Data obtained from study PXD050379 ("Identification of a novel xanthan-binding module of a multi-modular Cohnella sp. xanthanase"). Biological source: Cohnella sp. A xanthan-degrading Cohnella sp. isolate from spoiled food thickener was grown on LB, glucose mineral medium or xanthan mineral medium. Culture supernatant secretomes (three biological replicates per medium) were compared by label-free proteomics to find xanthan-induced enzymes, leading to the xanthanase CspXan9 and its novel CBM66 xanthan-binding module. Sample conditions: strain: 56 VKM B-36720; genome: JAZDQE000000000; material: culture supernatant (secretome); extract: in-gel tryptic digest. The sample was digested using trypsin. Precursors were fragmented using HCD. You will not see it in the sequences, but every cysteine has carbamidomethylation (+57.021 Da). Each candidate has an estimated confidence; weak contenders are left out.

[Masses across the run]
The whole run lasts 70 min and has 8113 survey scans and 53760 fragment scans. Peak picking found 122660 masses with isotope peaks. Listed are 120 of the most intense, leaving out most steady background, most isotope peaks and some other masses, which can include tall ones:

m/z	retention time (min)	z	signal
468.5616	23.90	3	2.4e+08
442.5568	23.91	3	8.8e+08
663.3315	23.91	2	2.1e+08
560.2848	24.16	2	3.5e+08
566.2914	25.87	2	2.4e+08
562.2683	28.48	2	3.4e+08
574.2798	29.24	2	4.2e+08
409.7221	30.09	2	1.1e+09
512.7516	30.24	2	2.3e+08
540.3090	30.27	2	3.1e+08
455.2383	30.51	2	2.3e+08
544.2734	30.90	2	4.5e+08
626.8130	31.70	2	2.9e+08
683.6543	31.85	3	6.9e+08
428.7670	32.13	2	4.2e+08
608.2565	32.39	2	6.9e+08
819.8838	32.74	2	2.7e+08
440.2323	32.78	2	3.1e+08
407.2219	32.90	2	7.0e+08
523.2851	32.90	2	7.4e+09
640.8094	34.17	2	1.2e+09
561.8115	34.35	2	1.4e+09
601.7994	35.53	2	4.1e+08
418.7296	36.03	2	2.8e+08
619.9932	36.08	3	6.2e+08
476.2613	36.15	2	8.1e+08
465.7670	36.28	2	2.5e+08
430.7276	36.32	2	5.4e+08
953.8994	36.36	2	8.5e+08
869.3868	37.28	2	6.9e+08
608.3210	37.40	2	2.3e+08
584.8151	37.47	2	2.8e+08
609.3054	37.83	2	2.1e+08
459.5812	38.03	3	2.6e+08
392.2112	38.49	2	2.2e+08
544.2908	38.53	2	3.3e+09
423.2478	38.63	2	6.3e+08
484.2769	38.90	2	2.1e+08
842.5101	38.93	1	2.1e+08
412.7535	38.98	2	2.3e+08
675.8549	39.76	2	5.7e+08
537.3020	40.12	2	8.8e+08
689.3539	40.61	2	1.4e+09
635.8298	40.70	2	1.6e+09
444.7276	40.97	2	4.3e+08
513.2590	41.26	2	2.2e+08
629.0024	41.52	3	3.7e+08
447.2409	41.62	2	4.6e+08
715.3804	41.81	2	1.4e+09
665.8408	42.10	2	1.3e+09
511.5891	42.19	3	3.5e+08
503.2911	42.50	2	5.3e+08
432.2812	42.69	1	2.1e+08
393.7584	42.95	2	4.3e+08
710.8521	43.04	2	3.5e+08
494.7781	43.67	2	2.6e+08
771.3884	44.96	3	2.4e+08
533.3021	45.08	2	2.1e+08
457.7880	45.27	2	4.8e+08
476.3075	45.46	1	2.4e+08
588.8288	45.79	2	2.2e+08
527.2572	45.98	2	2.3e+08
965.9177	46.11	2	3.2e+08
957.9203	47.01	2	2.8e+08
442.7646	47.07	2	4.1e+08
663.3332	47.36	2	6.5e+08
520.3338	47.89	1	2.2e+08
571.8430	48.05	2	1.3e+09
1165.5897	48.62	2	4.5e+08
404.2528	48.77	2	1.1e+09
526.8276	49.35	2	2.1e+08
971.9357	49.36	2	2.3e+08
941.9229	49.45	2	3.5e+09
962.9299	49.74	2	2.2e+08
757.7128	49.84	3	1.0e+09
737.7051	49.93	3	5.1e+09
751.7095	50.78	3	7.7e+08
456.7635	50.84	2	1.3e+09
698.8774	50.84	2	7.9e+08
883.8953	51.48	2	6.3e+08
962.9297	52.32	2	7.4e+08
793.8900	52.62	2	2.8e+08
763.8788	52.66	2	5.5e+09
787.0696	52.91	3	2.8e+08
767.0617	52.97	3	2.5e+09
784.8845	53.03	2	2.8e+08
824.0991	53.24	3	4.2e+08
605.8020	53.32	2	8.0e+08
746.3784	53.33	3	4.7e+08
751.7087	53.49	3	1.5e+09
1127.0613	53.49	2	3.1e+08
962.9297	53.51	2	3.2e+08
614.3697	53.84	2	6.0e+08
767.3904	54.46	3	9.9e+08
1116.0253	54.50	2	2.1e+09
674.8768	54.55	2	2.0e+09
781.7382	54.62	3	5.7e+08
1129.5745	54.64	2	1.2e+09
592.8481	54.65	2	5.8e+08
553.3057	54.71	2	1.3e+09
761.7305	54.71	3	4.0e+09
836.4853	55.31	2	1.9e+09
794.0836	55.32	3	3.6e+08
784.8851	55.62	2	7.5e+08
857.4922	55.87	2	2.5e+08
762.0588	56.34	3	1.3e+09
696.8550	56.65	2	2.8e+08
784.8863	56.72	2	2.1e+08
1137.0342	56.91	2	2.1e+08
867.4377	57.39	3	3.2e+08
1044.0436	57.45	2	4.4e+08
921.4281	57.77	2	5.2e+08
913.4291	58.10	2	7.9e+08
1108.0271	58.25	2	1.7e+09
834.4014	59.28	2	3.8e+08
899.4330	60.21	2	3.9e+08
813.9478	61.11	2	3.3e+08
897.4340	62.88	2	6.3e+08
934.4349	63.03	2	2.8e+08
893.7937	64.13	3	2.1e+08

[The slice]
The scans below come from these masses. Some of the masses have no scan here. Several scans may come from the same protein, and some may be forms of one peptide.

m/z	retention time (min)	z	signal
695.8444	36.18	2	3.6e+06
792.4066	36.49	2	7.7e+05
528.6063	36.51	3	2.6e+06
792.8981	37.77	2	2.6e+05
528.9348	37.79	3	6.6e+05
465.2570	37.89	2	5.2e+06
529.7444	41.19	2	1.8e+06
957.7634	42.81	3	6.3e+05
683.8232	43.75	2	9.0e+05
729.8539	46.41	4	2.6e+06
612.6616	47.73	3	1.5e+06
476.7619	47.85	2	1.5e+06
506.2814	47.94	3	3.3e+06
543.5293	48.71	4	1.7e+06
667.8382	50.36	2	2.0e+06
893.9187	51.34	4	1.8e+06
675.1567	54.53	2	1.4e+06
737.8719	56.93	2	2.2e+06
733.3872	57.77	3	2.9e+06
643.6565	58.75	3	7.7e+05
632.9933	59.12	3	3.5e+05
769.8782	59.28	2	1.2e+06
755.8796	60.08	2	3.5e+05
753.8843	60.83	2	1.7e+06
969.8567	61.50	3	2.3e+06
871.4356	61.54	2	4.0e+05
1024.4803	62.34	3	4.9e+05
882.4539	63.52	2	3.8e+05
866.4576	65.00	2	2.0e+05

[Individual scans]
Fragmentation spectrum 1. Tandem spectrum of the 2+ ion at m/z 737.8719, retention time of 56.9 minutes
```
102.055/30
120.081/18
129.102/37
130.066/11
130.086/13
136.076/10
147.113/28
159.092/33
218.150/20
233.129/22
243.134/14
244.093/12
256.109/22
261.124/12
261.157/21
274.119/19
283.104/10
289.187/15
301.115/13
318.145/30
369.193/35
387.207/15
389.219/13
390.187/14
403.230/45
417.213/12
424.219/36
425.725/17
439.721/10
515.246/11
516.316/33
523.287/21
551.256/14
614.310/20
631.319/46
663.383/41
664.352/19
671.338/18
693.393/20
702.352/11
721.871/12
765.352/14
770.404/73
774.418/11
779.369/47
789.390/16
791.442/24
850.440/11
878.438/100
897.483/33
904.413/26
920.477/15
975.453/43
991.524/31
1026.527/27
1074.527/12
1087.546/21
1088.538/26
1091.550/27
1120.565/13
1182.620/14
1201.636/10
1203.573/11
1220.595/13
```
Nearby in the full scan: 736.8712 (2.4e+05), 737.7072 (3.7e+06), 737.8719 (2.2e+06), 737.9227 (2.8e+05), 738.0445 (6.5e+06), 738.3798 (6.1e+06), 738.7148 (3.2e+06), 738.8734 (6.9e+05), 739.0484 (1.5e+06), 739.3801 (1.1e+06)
Assigned peaks: 147.113 y1; 631.319 y5; 702.352 y6; 789.390 y7; 904.413 y8; 975.453 y9; 1088.538 y10; 1201.636 y11; 274.119 b2; 387.207 b3; 129.102 y1-H2O; 130.086 y1-NH3; 256.109 b2-H2O; 369.193 b3-H2O; 159.092 imm W
Proposed peptide: WSLLADSAPWNSK - 99%
Probably mixed in: LGEHNIDVLEGNEQFINAAK (3+), giving 218.150 y2; 289.187 y3; 403.230 y4; 516.316 y5; 551.256 b5; 663.383 y6; 779.369 b7; 791.442 y7; 878.438 b8; 991.524 b9; 1091.550 y10; 1120.565 b10; 1220.595 y11

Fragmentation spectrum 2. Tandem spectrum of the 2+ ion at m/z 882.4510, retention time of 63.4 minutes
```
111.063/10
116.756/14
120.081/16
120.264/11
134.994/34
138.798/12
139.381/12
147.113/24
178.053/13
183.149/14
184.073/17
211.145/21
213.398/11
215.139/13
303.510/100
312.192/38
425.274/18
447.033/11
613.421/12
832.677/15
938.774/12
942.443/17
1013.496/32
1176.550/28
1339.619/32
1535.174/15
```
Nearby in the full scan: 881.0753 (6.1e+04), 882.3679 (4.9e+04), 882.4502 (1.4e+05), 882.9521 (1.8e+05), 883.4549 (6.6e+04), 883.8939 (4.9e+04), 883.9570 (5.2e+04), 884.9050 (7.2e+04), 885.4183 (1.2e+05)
Assigned peaks: 147.113 y1; 942.443 y7; 1013.496 y8; 1176.550 y9; 1339.619 y10; 312.192 b3; 425.274 b4; 120.081 imm F
Proposed peptide: TPLLYYATESW[Dioxidation]FIK - 35%

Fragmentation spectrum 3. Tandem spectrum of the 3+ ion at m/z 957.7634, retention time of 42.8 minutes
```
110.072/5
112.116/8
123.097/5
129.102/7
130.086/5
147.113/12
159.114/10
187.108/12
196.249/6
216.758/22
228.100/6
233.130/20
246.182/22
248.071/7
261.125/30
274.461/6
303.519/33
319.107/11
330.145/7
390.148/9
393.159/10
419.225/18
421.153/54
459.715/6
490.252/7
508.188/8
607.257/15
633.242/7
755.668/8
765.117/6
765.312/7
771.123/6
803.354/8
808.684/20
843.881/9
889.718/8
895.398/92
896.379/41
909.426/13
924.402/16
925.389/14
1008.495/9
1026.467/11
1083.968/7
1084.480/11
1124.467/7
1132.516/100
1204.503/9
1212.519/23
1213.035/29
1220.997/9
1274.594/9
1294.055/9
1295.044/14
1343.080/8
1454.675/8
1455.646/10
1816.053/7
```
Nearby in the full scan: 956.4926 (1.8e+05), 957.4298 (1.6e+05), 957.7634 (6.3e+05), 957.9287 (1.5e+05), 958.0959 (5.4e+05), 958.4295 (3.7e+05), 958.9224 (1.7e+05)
Assigned peaks: 147.113 y1; 246.182 y2; 490.252 y4; 909.426 y8; 1008.495 y9; 1274.594 y11; 1026.467 y18 2+; 1083.968 y19 2+; 1132.516 y20 2+; 1212.519 y21 2+; 1294.055 y22 2+; 924.402 y24 3+; 187.108 b2; 607.257 b5; 129.102 y1-H2O; 130.086 y1-NH3; 159.114 a2; 421.153 int PYC; 508.188 int SPYC; 110.072 imm H
Proposed peptide: VSPYCPDCQTTLSSHEVAQGYEDVK selected as M+1 - 99%

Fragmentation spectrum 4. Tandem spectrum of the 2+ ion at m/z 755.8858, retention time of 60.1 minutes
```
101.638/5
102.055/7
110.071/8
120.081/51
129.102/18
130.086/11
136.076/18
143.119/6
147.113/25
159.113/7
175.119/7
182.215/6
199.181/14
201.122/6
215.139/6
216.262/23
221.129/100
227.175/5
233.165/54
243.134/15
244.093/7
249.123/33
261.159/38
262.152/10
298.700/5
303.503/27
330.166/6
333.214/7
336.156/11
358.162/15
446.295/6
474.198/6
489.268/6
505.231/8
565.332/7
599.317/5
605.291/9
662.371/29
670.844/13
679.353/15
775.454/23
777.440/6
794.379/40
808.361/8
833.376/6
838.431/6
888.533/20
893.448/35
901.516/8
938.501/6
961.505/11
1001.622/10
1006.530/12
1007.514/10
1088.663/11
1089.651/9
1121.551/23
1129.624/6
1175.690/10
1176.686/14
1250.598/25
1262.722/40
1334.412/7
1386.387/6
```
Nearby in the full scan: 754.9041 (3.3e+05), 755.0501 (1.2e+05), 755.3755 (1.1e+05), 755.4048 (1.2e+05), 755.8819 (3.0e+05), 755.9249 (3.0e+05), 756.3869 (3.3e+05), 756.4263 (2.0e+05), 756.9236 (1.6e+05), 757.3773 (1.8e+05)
Assigned peaks: 175.119 y1; 262.152 y2; 679.353 y5; 794.379 y6; 893.448 y7; 1006.530 y8; 1121.551 y9; 1250.598 y10; 261.159 b2; 505.231 b4; 233.165 a2; 358.162 int LED; 102.055 imm E; 120.081 imm F
Proposed peptide: FLEDLVDW[Trp->Kynurenin]NISR - 90%

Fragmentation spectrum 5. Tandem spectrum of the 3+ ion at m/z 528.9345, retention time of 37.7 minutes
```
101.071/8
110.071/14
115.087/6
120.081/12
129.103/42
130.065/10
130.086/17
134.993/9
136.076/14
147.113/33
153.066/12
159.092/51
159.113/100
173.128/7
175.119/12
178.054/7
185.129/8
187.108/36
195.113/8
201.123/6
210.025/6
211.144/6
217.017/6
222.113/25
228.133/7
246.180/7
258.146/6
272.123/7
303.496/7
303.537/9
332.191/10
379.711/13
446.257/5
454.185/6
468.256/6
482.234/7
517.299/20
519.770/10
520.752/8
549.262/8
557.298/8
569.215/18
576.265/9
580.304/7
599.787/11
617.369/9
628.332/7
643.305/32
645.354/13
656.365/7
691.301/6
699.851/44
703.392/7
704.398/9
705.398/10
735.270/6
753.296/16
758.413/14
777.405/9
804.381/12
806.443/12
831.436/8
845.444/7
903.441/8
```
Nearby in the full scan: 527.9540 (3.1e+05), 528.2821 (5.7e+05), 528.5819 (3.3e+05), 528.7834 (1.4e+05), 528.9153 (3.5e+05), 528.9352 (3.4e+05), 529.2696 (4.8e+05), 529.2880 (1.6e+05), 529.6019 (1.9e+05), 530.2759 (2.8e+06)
Assigned peaks: 147.113 y1; 332.191 y3; 576.265 y5; 691.301 y6; 804.381 y7; 903.441 y8; 520.752 y9 2+; 549.262 y10 2+; 599.787 y11 2+; 643.305 y12 2+; 699.851 y13 2+; 187.108 b2; 129.103 y1-H2O; 130.086 y1-NH3; 258.146 y2-NH3; 159.113 a2; 101.071 imm Q; 110.071 imm H
Proposed peptide: SVISTGHVLDEN[Deamidated]GQK - 95%

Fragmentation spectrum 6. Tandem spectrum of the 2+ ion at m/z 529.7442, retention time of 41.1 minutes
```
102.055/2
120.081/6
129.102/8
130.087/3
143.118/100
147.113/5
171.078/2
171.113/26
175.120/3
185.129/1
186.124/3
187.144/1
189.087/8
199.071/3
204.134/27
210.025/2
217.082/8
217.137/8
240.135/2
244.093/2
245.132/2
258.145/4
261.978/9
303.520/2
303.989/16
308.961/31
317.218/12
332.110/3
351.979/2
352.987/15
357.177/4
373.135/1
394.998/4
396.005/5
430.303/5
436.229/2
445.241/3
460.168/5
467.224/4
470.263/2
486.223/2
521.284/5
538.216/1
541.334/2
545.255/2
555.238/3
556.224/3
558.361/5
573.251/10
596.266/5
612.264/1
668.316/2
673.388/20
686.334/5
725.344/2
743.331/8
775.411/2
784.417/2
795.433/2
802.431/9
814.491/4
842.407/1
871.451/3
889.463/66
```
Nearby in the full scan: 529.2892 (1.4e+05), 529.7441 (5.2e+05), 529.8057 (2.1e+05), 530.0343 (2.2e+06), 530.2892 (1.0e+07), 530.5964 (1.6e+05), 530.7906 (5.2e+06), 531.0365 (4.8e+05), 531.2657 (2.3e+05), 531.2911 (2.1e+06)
Assigned peaks: 175.120 y1; 467.224 y3; 596.266 y4; 743.331 y5; 842.407 y6; 217.082 b2; 199.071 b2-H2O; 102.055 a1; 189.087 a2; 120.081 imm F
Proposed peptide: ESVFEYER - 90%

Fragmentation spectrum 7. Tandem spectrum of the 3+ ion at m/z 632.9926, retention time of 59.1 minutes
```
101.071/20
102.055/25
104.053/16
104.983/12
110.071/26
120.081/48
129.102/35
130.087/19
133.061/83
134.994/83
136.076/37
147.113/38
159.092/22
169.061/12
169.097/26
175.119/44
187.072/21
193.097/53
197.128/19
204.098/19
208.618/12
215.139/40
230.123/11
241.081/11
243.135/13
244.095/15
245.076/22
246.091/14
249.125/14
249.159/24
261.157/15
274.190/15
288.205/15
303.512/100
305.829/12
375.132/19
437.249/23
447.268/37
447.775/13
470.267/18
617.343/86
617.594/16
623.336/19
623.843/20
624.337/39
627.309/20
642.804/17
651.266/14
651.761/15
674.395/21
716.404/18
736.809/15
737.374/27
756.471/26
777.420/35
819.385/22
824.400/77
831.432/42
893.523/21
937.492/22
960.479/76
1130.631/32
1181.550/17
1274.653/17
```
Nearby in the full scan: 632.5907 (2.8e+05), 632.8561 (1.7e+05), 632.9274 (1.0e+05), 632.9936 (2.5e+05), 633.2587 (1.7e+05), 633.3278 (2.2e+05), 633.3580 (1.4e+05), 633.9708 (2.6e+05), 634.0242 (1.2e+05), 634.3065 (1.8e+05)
Assigned peaks: 175.119 y1; 274.190 y2; 437.249 y3; 623.336 y4; 737.374 y5; 824.400 y6; 937.492 y7; 1181.550 y9; 470.267 b4; 617.343 b5; 716.404 b6; 831.432 b7; 960.479 b8; 1274.653 b11; 627.309 parent-NH3 3+; 102.055 imm E; 120.081 imm F; 136.076 imm Y; 159.092 imm W
Proposed peptide: RIEAFVDELSNWYVR - 99%

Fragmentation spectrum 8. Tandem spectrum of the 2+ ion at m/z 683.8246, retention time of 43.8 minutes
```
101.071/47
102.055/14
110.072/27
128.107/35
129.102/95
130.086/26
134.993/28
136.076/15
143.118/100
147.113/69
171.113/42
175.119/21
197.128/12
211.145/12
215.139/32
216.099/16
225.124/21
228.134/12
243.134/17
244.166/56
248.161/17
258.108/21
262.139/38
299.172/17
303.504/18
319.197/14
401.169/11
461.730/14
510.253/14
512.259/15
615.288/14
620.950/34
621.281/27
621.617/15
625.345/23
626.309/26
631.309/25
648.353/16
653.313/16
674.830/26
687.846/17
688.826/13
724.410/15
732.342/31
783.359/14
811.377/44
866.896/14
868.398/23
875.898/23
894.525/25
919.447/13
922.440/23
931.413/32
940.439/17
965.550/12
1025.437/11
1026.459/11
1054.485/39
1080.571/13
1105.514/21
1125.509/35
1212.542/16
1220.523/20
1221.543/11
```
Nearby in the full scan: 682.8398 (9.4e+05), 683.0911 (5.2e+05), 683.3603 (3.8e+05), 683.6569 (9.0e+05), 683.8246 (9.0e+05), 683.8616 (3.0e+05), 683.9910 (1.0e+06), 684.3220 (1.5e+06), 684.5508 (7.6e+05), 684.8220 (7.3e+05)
Assigned peaks: 147.113 y1; 262.139 y2; 626.309 y11 2+; 919.447 b8; 1105.514 b10; 1220.523 b11; 129.102 y1-H2O; 130.086 y1-NH3; 931.413 y9-NH3; 674.830 parent-H2O 2+; 102.055 imm E
Proposed peptide: DRFWGSGLGEDK - 60%

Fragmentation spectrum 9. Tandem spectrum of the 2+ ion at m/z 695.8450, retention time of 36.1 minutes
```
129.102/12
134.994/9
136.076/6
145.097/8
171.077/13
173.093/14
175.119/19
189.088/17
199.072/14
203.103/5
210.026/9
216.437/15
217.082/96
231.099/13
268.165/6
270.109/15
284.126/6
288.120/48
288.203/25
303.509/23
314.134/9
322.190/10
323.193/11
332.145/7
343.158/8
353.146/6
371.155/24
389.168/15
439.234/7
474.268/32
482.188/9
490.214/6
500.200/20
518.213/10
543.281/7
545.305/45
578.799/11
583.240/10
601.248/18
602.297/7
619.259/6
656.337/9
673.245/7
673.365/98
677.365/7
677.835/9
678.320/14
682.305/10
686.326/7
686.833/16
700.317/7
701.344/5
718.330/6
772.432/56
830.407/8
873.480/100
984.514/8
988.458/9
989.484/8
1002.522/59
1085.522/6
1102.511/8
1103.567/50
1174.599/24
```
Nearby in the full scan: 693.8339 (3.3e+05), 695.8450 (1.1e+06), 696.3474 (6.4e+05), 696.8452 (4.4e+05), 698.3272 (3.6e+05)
Assigned peaks: 175.119 y1; 288.203 y2; 474.268 y4; 545.305 y5; 673.365 y6; 772.432 y7; 873.480 y8; 1002.522 y9; 1103.567 y10; 1174.599 y11; 217.082 b2; 288.120 b3; 389.168 b4; 518.213 b5; 619.259 b6; 718.330 b7; 656.337 y6-NH3; 984.514 y9-H2O; 543.281 y10-H2O 2+; 578.799 y11-H2O 2+; 199.072 b2-H2O; 270.109 b3-H2O; 371.155 b4-H2O; 500.200 b5-H2O; 601.248 b6-H2O; 700.317 b7-H2O; 189.088 a2; 490.214 a5; 145.097 int AT-CO; 173.093 int AT; 203.103 int TE-CO; 231.099 int TE; 314.134 int TET-H2O; 332.145 int TET
Proposed peptide: TDATETVQAGELR - 99%

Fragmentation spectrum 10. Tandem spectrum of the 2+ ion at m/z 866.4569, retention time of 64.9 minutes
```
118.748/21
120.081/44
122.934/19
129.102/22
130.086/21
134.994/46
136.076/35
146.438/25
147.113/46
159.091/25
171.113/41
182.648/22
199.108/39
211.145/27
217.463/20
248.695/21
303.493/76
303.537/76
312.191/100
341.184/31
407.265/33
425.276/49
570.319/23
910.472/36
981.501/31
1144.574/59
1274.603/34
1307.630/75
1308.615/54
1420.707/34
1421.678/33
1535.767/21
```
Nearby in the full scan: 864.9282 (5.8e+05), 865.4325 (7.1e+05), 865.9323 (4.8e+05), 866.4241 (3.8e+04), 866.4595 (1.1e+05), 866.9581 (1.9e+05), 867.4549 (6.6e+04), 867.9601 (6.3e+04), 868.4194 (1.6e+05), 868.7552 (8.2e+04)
Assigned peaks: 147.113 y1; 407.265 y3; 910.472 y7; 981.501 y8; 1144.574 y9; 1307.630 y10; 1420.707 y11; 199.108 b2; 312.191 b3; 425.276 b4; 129.102 y1-H2O; 130.086 y1-NH3; 171.113 a2; 211.145 int PL; 120.081 imm F; 136.076 imm Y; 159.091 imm W
Proposed peptide: TPLLYYATESWFIK - 99%

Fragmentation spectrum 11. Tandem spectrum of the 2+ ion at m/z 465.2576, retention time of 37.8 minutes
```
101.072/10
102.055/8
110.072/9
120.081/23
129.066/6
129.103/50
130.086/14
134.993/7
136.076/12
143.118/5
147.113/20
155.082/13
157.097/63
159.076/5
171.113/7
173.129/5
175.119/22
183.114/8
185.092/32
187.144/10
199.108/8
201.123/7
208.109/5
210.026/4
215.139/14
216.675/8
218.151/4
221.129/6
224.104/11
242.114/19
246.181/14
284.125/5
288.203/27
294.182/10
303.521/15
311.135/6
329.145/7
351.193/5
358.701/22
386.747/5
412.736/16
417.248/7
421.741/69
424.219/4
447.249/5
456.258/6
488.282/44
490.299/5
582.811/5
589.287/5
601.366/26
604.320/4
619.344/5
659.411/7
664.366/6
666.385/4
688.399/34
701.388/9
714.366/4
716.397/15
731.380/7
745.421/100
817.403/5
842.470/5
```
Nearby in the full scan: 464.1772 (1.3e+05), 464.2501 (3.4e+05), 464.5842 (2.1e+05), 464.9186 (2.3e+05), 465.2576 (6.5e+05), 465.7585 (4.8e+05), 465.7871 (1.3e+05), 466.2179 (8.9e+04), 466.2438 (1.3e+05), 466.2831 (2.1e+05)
Assigned peaks: 175.119 y1; 288.203 y2; 417.248 y3; 488.282 y4; 601.366 y5; 688.399 y6; 745.421 y7; 842.470 y8; 421.741 y8 2+; 185.092 b2; 242.114 b3; 329.145 b4; 412.736 y8-H2O 2+; 224.104 b3-H2O; 311.135 b4-H2O; 424.219 b5-H2O; 157.097 a2; 155.082 int PG; 173.129 int SI-CO; 183.114 int SI-H2O; 201.123 int SI; 102.055 imm E
Proposed peptide: SPGSIAELR - 99%

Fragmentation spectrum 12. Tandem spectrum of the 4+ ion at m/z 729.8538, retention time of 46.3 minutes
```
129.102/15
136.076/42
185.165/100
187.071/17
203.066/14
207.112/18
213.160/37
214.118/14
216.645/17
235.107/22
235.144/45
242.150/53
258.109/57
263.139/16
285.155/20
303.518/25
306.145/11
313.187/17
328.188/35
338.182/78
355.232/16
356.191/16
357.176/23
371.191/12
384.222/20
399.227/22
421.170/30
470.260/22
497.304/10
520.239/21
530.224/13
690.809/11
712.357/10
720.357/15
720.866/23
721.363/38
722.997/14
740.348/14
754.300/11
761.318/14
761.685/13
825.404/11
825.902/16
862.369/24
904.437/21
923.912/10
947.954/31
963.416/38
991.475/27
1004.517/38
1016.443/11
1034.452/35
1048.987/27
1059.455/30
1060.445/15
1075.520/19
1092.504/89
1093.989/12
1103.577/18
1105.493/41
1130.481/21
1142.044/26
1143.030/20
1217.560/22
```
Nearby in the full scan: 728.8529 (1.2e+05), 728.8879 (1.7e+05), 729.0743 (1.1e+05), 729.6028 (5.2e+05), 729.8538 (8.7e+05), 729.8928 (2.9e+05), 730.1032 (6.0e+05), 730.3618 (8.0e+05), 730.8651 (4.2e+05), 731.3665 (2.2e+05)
Assigned peaks: 338.182 y2; 754.300 y6; 1059.455 y9; 530.224 y9 2+; 1130.481 y10; 690.809 y12 2+; 740.348 y13 2+; 825.404 y15 2+; 904.437 y17 2+; 947.954 y18 2+; 991.475 y19 2+; 1048.987 y20 2+; 1092.504 y21 2+; 1142.044 y22 2+; 761.685 y22 3+; 258.109 int DAA; 371.191 int IDAA; 136.076 imm Y; 825.902 y15 2+ M+1
Proposed peptide: IIDAAFVSDSSGTGIVHIAPAHGEDDYR selected as M+3 - 90%

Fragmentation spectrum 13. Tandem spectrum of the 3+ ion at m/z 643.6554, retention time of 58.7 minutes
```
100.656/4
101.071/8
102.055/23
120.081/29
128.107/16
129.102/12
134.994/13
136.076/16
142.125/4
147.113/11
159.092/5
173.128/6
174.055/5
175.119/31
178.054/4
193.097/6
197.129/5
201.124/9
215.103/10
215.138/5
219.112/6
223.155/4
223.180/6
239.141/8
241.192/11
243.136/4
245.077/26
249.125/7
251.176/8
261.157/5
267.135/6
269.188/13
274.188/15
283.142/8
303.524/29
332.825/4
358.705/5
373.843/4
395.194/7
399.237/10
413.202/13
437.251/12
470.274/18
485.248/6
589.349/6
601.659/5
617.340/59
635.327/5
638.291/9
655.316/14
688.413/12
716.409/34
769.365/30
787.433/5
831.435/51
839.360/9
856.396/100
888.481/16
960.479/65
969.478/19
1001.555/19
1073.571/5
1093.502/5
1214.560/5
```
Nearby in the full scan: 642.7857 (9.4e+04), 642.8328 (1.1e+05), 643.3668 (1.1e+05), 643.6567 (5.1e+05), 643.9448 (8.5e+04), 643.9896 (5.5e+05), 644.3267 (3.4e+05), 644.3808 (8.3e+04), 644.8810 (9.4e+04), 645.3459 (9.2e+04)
Compared with scan 7, this peptide measures about 31.99 Da heavier. The peaks in common include that scan's b4, b5, b6, b7, b8, y1, y2 and y3. Shifted by that mass: scan 7's y4 to 655.316, y5 to 769.365, y6 to 856.396, y7 to 969.478.
Assigned peaks: 175.119 y1; 274.188 y2; 437.251 y3; 655.316 y4; 769.365 y5; 856.396 y6; 969.478 y7; 485.248 y7 2+; 399.237 b3; 470.274 b4; 617.340 b5; 716.409 b6; 358.705 b6 2+; 831.435 b7; 960.479 b8; 1073.571 b9; 638.291 y4-NH3; 839.360 y6-NH3; 589.349 a5; 688.413 a6; 173.128 int LS-CO; 201.124 int LS; 215.103 int VD; 215.138 int IE-CO; 219.112 int AF; 243.136 int IE; 245.077 int DE; 102.055 imm E; 120.081 imm F; 136.076 imm Y; 159.092 imm W
Proposed peptide: RIEAFVDELSNW[Dioxidation]YVR - 90%

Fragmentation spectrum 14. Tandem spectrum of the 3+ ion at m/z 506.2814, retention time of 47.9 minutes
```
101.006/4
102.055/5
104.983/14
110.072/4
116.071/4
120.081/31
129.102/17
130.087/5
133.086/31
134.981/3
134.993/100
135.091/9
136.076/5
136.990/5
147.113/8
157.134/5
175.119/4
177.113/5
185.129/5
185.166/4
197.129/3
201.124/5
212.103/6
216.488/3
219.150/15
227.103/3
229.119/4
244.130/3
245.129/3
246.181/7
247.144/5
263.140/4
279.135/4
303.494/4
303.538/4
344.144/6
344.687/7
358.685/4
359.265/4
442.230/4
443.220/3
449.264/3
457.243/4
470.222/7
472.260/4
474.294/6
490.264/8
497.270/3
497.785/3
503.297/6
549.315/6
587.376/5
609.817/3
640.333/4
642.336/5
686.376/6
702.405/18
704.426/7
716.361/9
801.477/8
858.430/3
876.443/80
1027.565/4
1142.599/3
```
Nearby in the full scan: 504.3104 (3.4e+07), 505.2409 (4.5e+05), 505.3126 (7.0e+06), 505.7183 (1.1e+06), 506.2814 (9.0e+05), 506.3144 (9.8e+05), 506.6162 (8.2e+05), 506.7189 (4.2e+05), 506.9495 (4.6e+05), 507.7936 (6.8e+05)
Assigned peaks: 147.113 y1; 246.181 y2; 359.265 y3; 474.294 y4; 587.376 y5; 702.405 y6; 801.477 y7; 1027.565 y9; 1142.599 y10; 247.144 b2; 490.264 b4; 716.361 b6; 358.685 b6 2+; 129.102 y1-H2O; 130.087 y1-NH3; 457.243 y8-NH3 2+; 472.260 b4-H2O; 219.150 a2; 344.144 int EVD; 470.222 int KDPE; 102.055 imm E; 120.081 imm F
Proposed peptide: FVKDPEVDIDIVK - 99%

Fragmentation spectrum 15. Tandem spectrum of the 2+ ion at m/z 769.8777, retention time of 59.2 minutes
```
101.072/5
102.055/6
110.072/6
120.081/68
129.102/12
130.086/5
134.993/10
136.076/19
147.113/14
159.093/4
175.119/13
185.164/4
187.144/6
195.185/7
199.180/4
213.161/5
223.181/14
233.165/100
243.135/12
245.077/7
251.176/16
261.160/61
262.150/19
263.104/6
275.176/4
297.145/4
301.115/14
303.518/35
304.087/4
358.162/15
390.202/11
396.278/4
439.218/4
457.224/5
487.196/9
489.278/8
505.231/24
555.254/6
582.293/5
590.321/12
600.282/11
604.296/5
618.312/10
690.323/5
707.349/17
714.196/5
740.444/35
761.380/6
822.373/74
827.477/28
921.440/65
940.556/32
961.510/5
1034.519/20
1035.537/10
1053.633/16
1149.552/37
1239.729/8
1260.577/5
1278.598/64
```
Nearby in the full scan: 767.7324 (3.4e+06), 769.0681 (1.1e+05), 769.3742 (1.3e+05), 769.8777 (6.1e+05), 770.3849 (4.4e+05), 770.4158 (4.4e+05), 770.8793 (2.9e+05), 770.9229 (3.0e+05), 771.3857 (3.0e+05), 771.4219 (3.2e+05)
Compared with scan 4, this peptide measures about 27.98 Da heavier. Recurring here: scan 4's b2, b4, y1 and y2. Moved by the same mass: scan 4's y5 to 707.349, y6 to 822.373, y7 to 921.440, y8 to 1034.519, y9 to 1149.552.
Assigned peaks: 175.119 y1; 262.150 y2; 489.278 y4; 707.349 y5; 822.373 y6; 921.440 y7; 1034.519 y8; 1149.552 y9; 1278.598 y10; 261.160 b2; 390.202 b3; 505.231 b4; 618.312 b5; 690.323 y5-NH3; 1260.577 b10-NH3; 233.165 a2; 590.321 a5; 185.164 int LV-CO; 213.161 int LV; 243.135 int LE; 245.077 int ED; 358.162 int LED; 102.055 imm E; 120.081 imm F; 159.093 imm W
Proposed peptide: FLEDLVDW[Dioxidation]NISR - 90%

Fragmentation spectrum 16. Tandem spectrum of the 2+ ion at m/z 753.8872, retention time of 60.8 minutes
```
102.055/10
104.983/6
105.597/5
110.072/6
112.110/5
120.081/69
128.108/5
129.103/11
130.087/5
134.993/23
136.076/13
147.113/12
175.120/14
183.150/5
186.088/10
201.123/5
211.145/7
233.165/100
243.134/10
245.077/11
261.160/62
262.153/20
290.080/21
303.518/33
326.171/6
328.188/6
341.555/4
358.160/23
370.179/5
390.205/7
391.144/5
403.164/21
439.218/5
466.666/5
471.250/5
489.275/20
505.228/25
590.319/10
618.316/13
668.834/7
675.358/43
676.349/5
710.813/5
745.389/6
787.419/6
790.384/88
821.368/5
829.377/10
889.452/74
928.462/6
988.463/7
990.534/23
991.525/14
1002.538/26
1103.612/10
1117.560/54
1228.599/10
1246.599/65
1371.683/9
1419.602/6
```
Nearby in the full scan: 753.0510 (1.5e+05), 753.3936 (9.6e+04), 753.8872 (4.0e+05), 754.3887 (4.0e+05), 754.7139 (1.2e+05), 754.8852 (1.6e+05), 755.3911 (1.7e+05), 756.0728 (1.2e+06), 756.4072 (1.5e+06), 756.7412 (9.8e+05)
Against scan 4, this peptide measures about 4.00 Da lighter. Recurring here: that scan's b2, b4, y1 and y2. Shifted by that mass: that scan's y5 to 675.358, y6 to 790.384, y7 to 889.452, y8 to 1002.538, y9 to 1117.560.
Assigned peaks: 175.120 y1; 262.153 y2; 489.275 y4; 675.358 y5; 790.384 y6; 889.452 y7; 1002.538 y8; 1117.560 y9; 1246.599 y10; 261.160 b2; 390.205 b3; 505.228 b4; 618.316 b5; 1228.599 b10-NH3; 233.165 a2; 590.319 a5; 201.123 int IS; 243.134 int LE; 245.077 int ED; 328.188 int DLV; 358.160 int LED; 102.055 imm E; 120.081 imm F
Proposed peptide: FLEDLVDWNISR - 99%

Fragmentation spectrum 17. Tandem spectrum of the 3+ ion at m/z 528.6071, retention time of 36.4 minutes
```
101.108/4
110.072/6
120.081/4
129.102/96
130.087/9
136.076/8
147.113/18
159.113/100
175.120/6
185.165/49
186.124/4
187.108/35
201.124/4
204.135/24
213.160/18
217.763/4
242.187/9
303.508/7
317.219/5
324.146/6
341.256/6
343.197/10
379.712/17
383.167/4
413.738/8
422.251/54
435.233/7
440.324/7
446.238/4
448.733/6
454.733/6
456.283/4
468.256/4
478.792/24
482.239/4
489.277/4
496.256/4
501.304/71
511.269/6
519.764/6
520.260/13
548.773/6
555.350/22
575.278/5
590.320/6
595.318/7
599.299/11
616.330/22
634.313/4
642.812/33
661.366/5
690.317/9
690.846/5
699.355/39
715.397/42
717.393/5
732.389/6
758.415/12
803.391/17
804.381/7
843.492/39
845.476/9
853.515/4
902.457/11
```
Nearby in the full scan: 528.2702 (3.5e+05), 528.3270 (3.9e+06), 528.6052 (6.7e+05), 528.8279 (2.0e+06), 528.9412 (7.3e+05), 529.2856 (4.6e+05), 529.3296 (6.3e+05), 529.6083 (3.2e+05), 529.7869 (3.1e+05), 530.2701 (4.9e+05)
Against scan 5, this peptide measures about 0.98 Da lighter. Shared peaks include that scan's b2 and y1. Moved by the same mass, divided by the ion's charge: that scan's y5 to 575.278, y7 to 803.391, y8 to 902.457, y9 2+ to 520.260, y10 2+ to 548.773.
Assigned peaks: 147.113 y1; 446.238 y4; 575.278 y5; 803.391 y7; 902.457 y8; 520.260 y9 2+; 548.773 y10 2+; 599.299 y11 2+; 642.812 y12 2+; 699.355 y13 2+; 187.108 b2; 129.102 y1-H2O; 130.087 y1-NH3; 690.846 y13-NH3 2+; 159.113 a2; 383.167 int STGH; 101.108 imm K; 110.072 imm H
Proposed peptide: SVISTGHVLDENGQK - 95%
Probably mixed in: VLKVDPSIGK (2+), giving 204.135 y2; 213.160 b2; 317.219 y3; 341.256 b3; 440.324 b4; 501.304 y5; 555.350 b5; 616.330 y6; 715.397 y7; 843.492 y8

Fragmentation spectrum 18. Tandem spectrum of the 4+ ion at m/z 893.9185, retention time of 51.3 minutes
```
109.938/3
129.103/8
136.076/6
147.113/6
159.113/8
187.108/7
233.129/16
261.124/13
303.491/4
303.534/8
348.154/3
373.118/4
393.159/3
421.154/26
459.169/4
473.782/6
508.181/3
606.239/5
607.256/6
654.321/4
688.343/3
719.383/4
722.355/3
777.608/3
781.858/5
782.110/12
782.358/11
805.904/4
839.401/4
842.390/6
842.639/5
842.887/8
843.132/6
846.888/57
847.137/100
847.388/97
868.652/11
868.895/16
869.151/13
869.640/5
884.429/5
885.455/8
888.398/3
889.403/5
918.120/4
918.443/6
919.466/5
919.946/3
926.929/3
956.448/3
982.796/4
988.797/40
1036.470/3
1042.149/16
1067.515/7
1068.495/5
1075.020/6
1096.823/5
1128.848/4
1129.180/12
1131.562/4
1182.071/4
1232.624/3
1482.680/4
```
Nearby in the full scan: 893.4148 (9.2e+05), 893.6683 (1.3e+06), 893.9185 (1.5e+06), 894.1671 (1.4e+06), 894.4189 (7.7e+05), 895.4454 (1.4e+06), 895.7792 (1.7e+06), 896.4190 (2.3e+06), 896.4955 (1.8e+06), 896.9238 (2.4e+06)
Assigned peaks: 147.113 y1; 719.383 y7; 473.782 y9 2+; 919.466 y17 2+; 1075.020 y20 2+; 1131.562 y21 2+; 1182.071 y22 2+; 1232.624 y23 2+; 918.120 y25 3+; 956.448 y26 3+; 1482.680 y27 2+; 988.797 y27 3+; 1042.149 y28 3+; 1128.848 y30 3+; 846.888 y30 4+; 868.652 y31 4+; 187.108 b2; 607.256 b5; 129.103 y1-H2O; 159.113 a2; 348.154 int SPY; 373.118 int CPD; 421.154 int PYC; 508.181 int SPYC; 136.076 imm Y; 847.137 y30 4+ M+1; 847.388 y30 4+ M+2; 868.895 y31 4+ M+1; 869.151 y31 4+ M+2; 1129.180 y30 3+ M+1
Proposed peptide: VSPYCPDCQTTLSSHEVAQGYEDVKDLTATAK selected as M+2 - 90%

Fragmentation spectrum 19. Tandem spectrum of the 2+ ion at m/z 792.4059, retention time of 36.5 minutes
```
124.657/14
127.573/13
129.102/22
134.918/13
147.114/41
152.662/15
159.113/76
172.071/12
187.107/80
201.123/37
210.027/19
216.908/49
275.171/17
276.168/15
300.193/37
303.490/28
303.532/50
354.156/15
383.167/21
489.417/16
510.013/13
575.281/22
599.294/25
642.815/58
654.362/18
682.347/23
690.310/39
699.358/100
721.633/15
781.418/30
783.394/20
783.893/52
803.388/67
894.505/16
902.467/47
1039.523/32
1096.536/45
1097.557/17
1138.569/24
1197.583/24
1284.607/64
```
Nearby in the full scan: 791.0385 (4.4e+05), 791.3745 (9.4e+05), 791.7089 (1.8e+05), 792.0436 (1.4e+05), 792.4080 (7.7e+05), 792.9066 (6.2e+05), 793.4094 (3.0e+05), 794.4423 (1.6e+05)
Same neutral mass as scan 17, at another charge and at about the same time. Recurring here: that scan's b2, y1, y5, y7, y8, y11 2+, y12 2+ and y13 2+.
Assigned peaks: 147.114 y1; 275.171 y2; 575.281 y5; 690.310 y6; 803.388 y7; 902.467 y8; 1039.523 y9; 1096.536 y10; 1197.583 y11; 599.294 y11 2+; 1284.607 y12; 642.815 y12 2+; 699.358 y13 2+; 187.107 b2; 300.193 b3; 682.347 b7; 781.418 b8; 894.505 b9; 1138.569 b11; 129.102 y1-H2O; 159.113 a2; 783.394 parent-H2O 2+; 783.893 parent-NH3 2+; 172.071 int NG; 201.123 int IS; 383.167 int STGH
Proposed peptide: SVISTGHVLDENGQK - 99%

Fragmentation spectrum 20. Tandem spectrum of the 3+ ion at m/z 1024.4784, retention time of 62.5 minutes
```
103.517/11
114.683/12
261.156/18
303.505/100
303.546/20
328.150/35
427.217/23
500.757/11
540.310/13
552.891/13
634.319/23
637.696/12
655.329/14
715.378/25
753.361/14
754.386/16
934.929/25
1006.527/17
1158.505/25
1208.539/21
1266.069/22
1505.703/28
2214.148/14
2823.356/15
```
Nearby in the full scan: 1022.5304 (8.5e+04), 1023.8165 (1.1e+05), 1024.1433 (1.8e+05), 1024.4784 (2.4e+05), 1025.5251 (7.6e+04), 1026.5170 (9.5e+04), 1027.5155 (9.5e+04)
Assigned peaks: 261.156 y2; 634.319 y5; 1505.703 y12; 753.361 y12 2+; 1158.505 y19 2+; 328.150 b3; 427.217 b4; 655.329 b6
Proposed peptide: TPEVIDVWFDSGSMPFAQQHYPFENK selected as M+2 - 90%

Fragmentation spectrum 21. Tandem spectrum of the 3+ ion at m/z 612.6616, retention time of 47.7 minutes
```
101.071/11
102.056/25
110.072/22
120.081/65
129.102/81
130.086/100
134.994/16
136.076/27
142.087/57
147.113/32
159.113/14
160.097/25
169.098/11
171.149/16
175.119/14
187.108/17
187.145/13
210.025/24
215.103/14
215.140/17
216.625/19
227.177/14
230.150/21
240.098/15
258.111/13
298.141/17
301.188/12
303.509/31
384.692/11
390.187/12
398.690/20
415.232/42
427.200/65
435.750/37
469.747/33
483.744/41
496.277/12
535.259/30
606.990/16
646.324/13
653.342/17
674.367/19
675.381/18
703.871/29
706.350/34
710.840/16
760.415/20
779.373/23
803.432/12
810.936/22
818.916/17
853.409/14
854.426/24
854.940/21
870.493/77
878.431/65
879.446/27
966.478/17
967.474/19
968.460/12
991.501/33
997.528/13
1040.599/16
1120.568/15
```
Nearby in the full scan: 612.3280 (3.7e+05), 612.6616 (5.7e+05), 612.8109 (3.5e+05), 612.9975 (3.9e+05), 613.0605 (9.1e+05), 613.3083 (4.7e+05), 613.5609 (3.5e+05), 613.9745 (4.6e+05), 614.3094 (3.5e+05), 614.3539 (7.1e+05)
Assigned peaks: 147.113 y1; 216.625 y4 2+; 674.367 y6; 870.493 y8; 435.750 y8 2+; 1040.599 y10; 818.916 y15 2+; 854.426 y16 2+; 398.690 b7 2+; 427.200 b8 2+; 966.478 b9; 483.744 b9 2+; 646.324 b12 2+; 129.102 y1-H2O; 130.086 y1-NH3; 606.990 parent-NH3 3+; 496.277 int PVELG; 102.056 imm E; 110.072 imm H; 967.474 b9 M+1
Proposed peptide: KAGWDTHGLPVELGVEK - 99%

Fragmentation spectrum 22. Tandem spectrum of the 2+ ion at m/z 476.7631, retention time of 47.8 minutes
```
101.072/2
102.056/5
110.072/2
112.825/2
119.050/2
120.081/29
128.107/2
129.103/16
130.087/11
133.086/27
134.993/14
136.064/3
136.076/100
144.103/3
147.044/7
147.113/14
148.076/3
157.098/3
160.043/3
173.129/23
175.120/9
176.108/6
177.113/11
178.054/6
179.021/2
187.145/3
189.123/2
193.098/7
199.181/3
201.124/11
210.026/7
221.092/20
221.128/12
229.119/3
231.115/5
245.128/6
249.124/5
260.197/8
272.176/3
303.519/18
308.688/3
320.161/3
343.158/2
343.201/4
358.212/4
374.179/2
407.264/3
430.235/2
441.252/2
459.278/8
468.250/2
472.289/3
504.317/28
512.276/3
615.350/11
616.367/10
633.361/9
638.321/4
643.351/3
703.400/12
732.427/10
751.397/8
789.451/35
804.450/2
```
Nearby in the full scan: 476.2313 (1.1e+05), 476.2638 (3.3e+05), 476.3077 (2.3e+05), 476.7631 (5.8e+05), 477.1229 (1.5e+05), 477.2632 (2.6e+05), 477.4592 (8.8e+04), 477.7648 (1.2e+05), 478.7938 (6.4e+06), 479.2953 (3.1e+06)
Assigned peaks: 147.113 y1; 260.197 y2; 407.264 y3; 504.317 y4; 633.361 y5; 732.427 y6; 789.451 y7; 221.092 b2; 320.161 b3; 129.103 y1-H2O; 130.087 y1-NH3; 615.350 y5-H2O; 193.098 a2; 468.250 parent-NH3 2+; 157.098 int GV; 201.124 int VE-CO; 229.119 int VE; 245.128 int PF; 358.212 int PFI; 102.056 imm E; 120.081 imm F; 136.076 imm Y
Proposed peptide: YGVEPFIK - 99%

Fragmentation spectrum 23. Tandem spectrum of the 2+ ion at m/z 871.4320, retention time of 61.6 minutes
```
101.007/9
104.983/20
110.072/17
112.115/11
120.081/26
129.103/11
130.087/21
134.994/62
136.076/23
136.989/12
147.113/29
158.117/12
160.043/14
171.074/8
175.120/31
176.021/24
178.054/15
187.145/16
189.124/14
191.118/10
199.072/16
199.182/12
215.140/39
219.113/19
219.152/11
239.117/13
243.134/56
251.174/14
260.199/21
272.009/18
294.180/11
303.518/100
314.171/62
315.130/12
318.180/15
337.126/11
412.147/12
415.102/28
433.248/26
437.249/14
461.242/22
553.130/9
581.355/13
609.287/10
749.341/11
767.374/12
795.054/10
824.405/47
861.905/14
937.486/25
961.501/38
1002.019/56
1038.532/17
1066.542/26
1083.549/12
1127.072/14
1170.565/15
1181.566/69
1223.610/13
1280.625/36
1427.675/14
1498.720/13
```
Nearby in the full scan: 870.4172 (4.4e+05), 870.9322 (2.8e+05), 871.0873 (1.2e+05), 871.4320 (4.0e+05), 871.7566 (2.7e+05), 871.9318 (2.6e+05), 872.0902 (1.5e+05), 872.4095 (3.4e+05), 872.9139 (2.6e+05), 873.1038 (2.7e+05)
Assigned peaks: 175.120 y1; 437.249 y3; 824.405 y6; 937.486 y7; 1066.542 y8; 1181.566 y9; 1280.625 y10; 1427.675 y11; 1498.720 y12; 243.134 b2; 314.171 b3; 461.242 b4; 215.140 a2; 318.180 int AFV; 120.081 imm F; 136.076 imm Y
Proposed peptide: IEAFVDELSNWYVR selected as M+1 - 99%

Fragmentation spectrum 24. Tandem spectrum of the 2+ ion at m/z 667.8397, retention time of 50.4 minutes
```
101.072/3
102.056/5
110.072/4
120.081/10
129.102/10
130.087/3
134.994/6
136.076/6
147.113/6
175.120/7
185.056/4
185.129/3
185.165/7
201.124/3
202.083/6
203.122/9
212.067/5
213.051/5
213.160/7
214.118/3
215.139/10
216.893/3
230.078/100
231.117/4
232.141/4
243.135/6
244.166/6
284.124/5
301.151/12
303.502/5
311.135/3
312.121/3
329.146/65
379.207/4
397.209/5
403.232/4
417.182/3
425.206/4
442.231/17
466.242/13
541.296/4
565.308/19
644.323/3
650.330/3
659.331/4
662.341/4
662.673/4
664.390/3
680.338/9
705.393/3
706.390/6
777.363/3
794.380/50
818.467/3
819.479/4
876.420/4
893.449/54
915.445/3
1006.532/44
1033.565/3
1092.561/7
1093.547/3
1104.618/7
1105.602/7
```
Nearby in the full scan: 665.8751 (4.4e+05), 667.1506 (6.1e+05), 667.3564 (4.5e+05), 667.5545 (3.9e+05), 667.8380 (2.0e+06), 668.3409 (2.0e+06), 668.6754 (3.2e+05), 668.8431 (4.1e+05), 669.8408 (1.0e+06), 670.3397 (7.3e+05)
Assigned peaks: 175.120 y1; 232.141 y2; 379.207 y3; 466.242 y4; 565.308 y5; 680.338 y6; 794.380 y7; 893.449 y8; 1006.532 y9; 1105.602 y10; 230.078 b2; 329.146 b3; 442.231 b4; 541.296 b5; 876.420 y8-NH3; 212.067 b2-H2O; 213.051 b2-NH3; 311.135 b3-H2O; 312.121 b3-NH3; 425.206 b4-NH3; 202.083 a2; 301.151 a3; 659.331 parent-NH3 2+; 185.165 int VL-CO; 213.160 int VL; 214.118 int NV; 120.081 imm F
Proposed peptide: DNVLVNDVSFGR - 99%

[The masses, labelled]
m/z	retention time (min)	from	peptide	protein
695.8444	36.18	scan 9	TDATETVQAGELR	ileS
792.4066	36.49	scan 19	SVISTGHVLDENGQK	ileS
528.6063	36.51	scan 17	SVISTGHVLDENGQK	ileS
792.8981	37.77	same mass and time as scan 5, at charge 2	SVISTGHVLDEN[Deamidated]GQK	ileS
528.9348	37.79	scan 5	SVISTGHVLDEN[Deamidated]GQK	ileS
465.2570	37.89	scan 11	SPGSIAELR	ileS
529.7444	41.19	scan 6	ESVFEYER	ileS
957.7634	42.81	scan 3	VSPYCPDCQTTLSSHEVAQGYEDVK selected as M+1	ileS
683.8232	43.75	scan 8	DRFWGSGLGEDK (uncertain)	ileS, if the peptide is right
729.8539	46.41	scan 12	IIDAAFVSDSSGTGIVHIAPAHGEDDYR selected as M+3	ileS
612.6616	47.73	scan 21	KAGWDTHGLPVELGVEK	ileS
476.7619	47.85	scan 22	YGVEPFIK	ileS
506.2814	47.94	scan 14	FVKDPEVDIDIVK	ileS
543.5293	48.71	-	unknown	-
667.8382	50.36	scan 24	DNVLVNDVSFGR	ileS
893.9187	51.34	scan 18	VSPYCPDCQTTLSSHEVAQGYEDVKDLTATAK selected as M+2	ileS
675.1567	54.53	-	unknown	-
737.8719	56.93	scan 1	WSLLADSAPWNSK	a variant or close relative of ileS
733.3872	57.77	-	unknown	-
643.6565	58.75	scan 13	RIEAFVDELSNW[Dioxidation]YVR	ileS
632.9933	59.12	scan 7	RIEAFVDELSNWYVR	ileS
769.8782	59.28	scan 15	FLEDLVDW[Dioxidation]NISR	ileS
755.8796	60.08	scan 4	FLEDLVDW[Trp->Kynurenin]NISR	ileS
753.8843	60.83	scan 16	FLEDLVDWNISR	ileS
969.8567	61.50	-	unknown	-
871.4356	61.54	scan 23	IEAFVDELSNWYVR selected as M+1	ileS
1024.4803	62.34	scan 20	TPEVIDVWFDSGSMPFAQQHYPFENK selected as M+2	ileS
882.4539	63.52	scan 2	TPLLYYATESW[Dioxidation]FIK (only a guess)	ileS, if the peptide is right
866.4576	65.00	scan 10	TPLLYYATESWFIK	ileS

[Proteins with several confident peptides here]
- Scans 1, 3, 4, 5, 6, 7, 9, 10, 11, 12, 13, 14, 15, 16, 17, 18, 19, 20, 21, 22, 23 and 24: 17 peptides of Isoleucine--tRNA ligase (ileS, A0ABT6TJS1, Cohnella hashimotonis) or of its close relatives. Scans 2 and 8 may belong here too.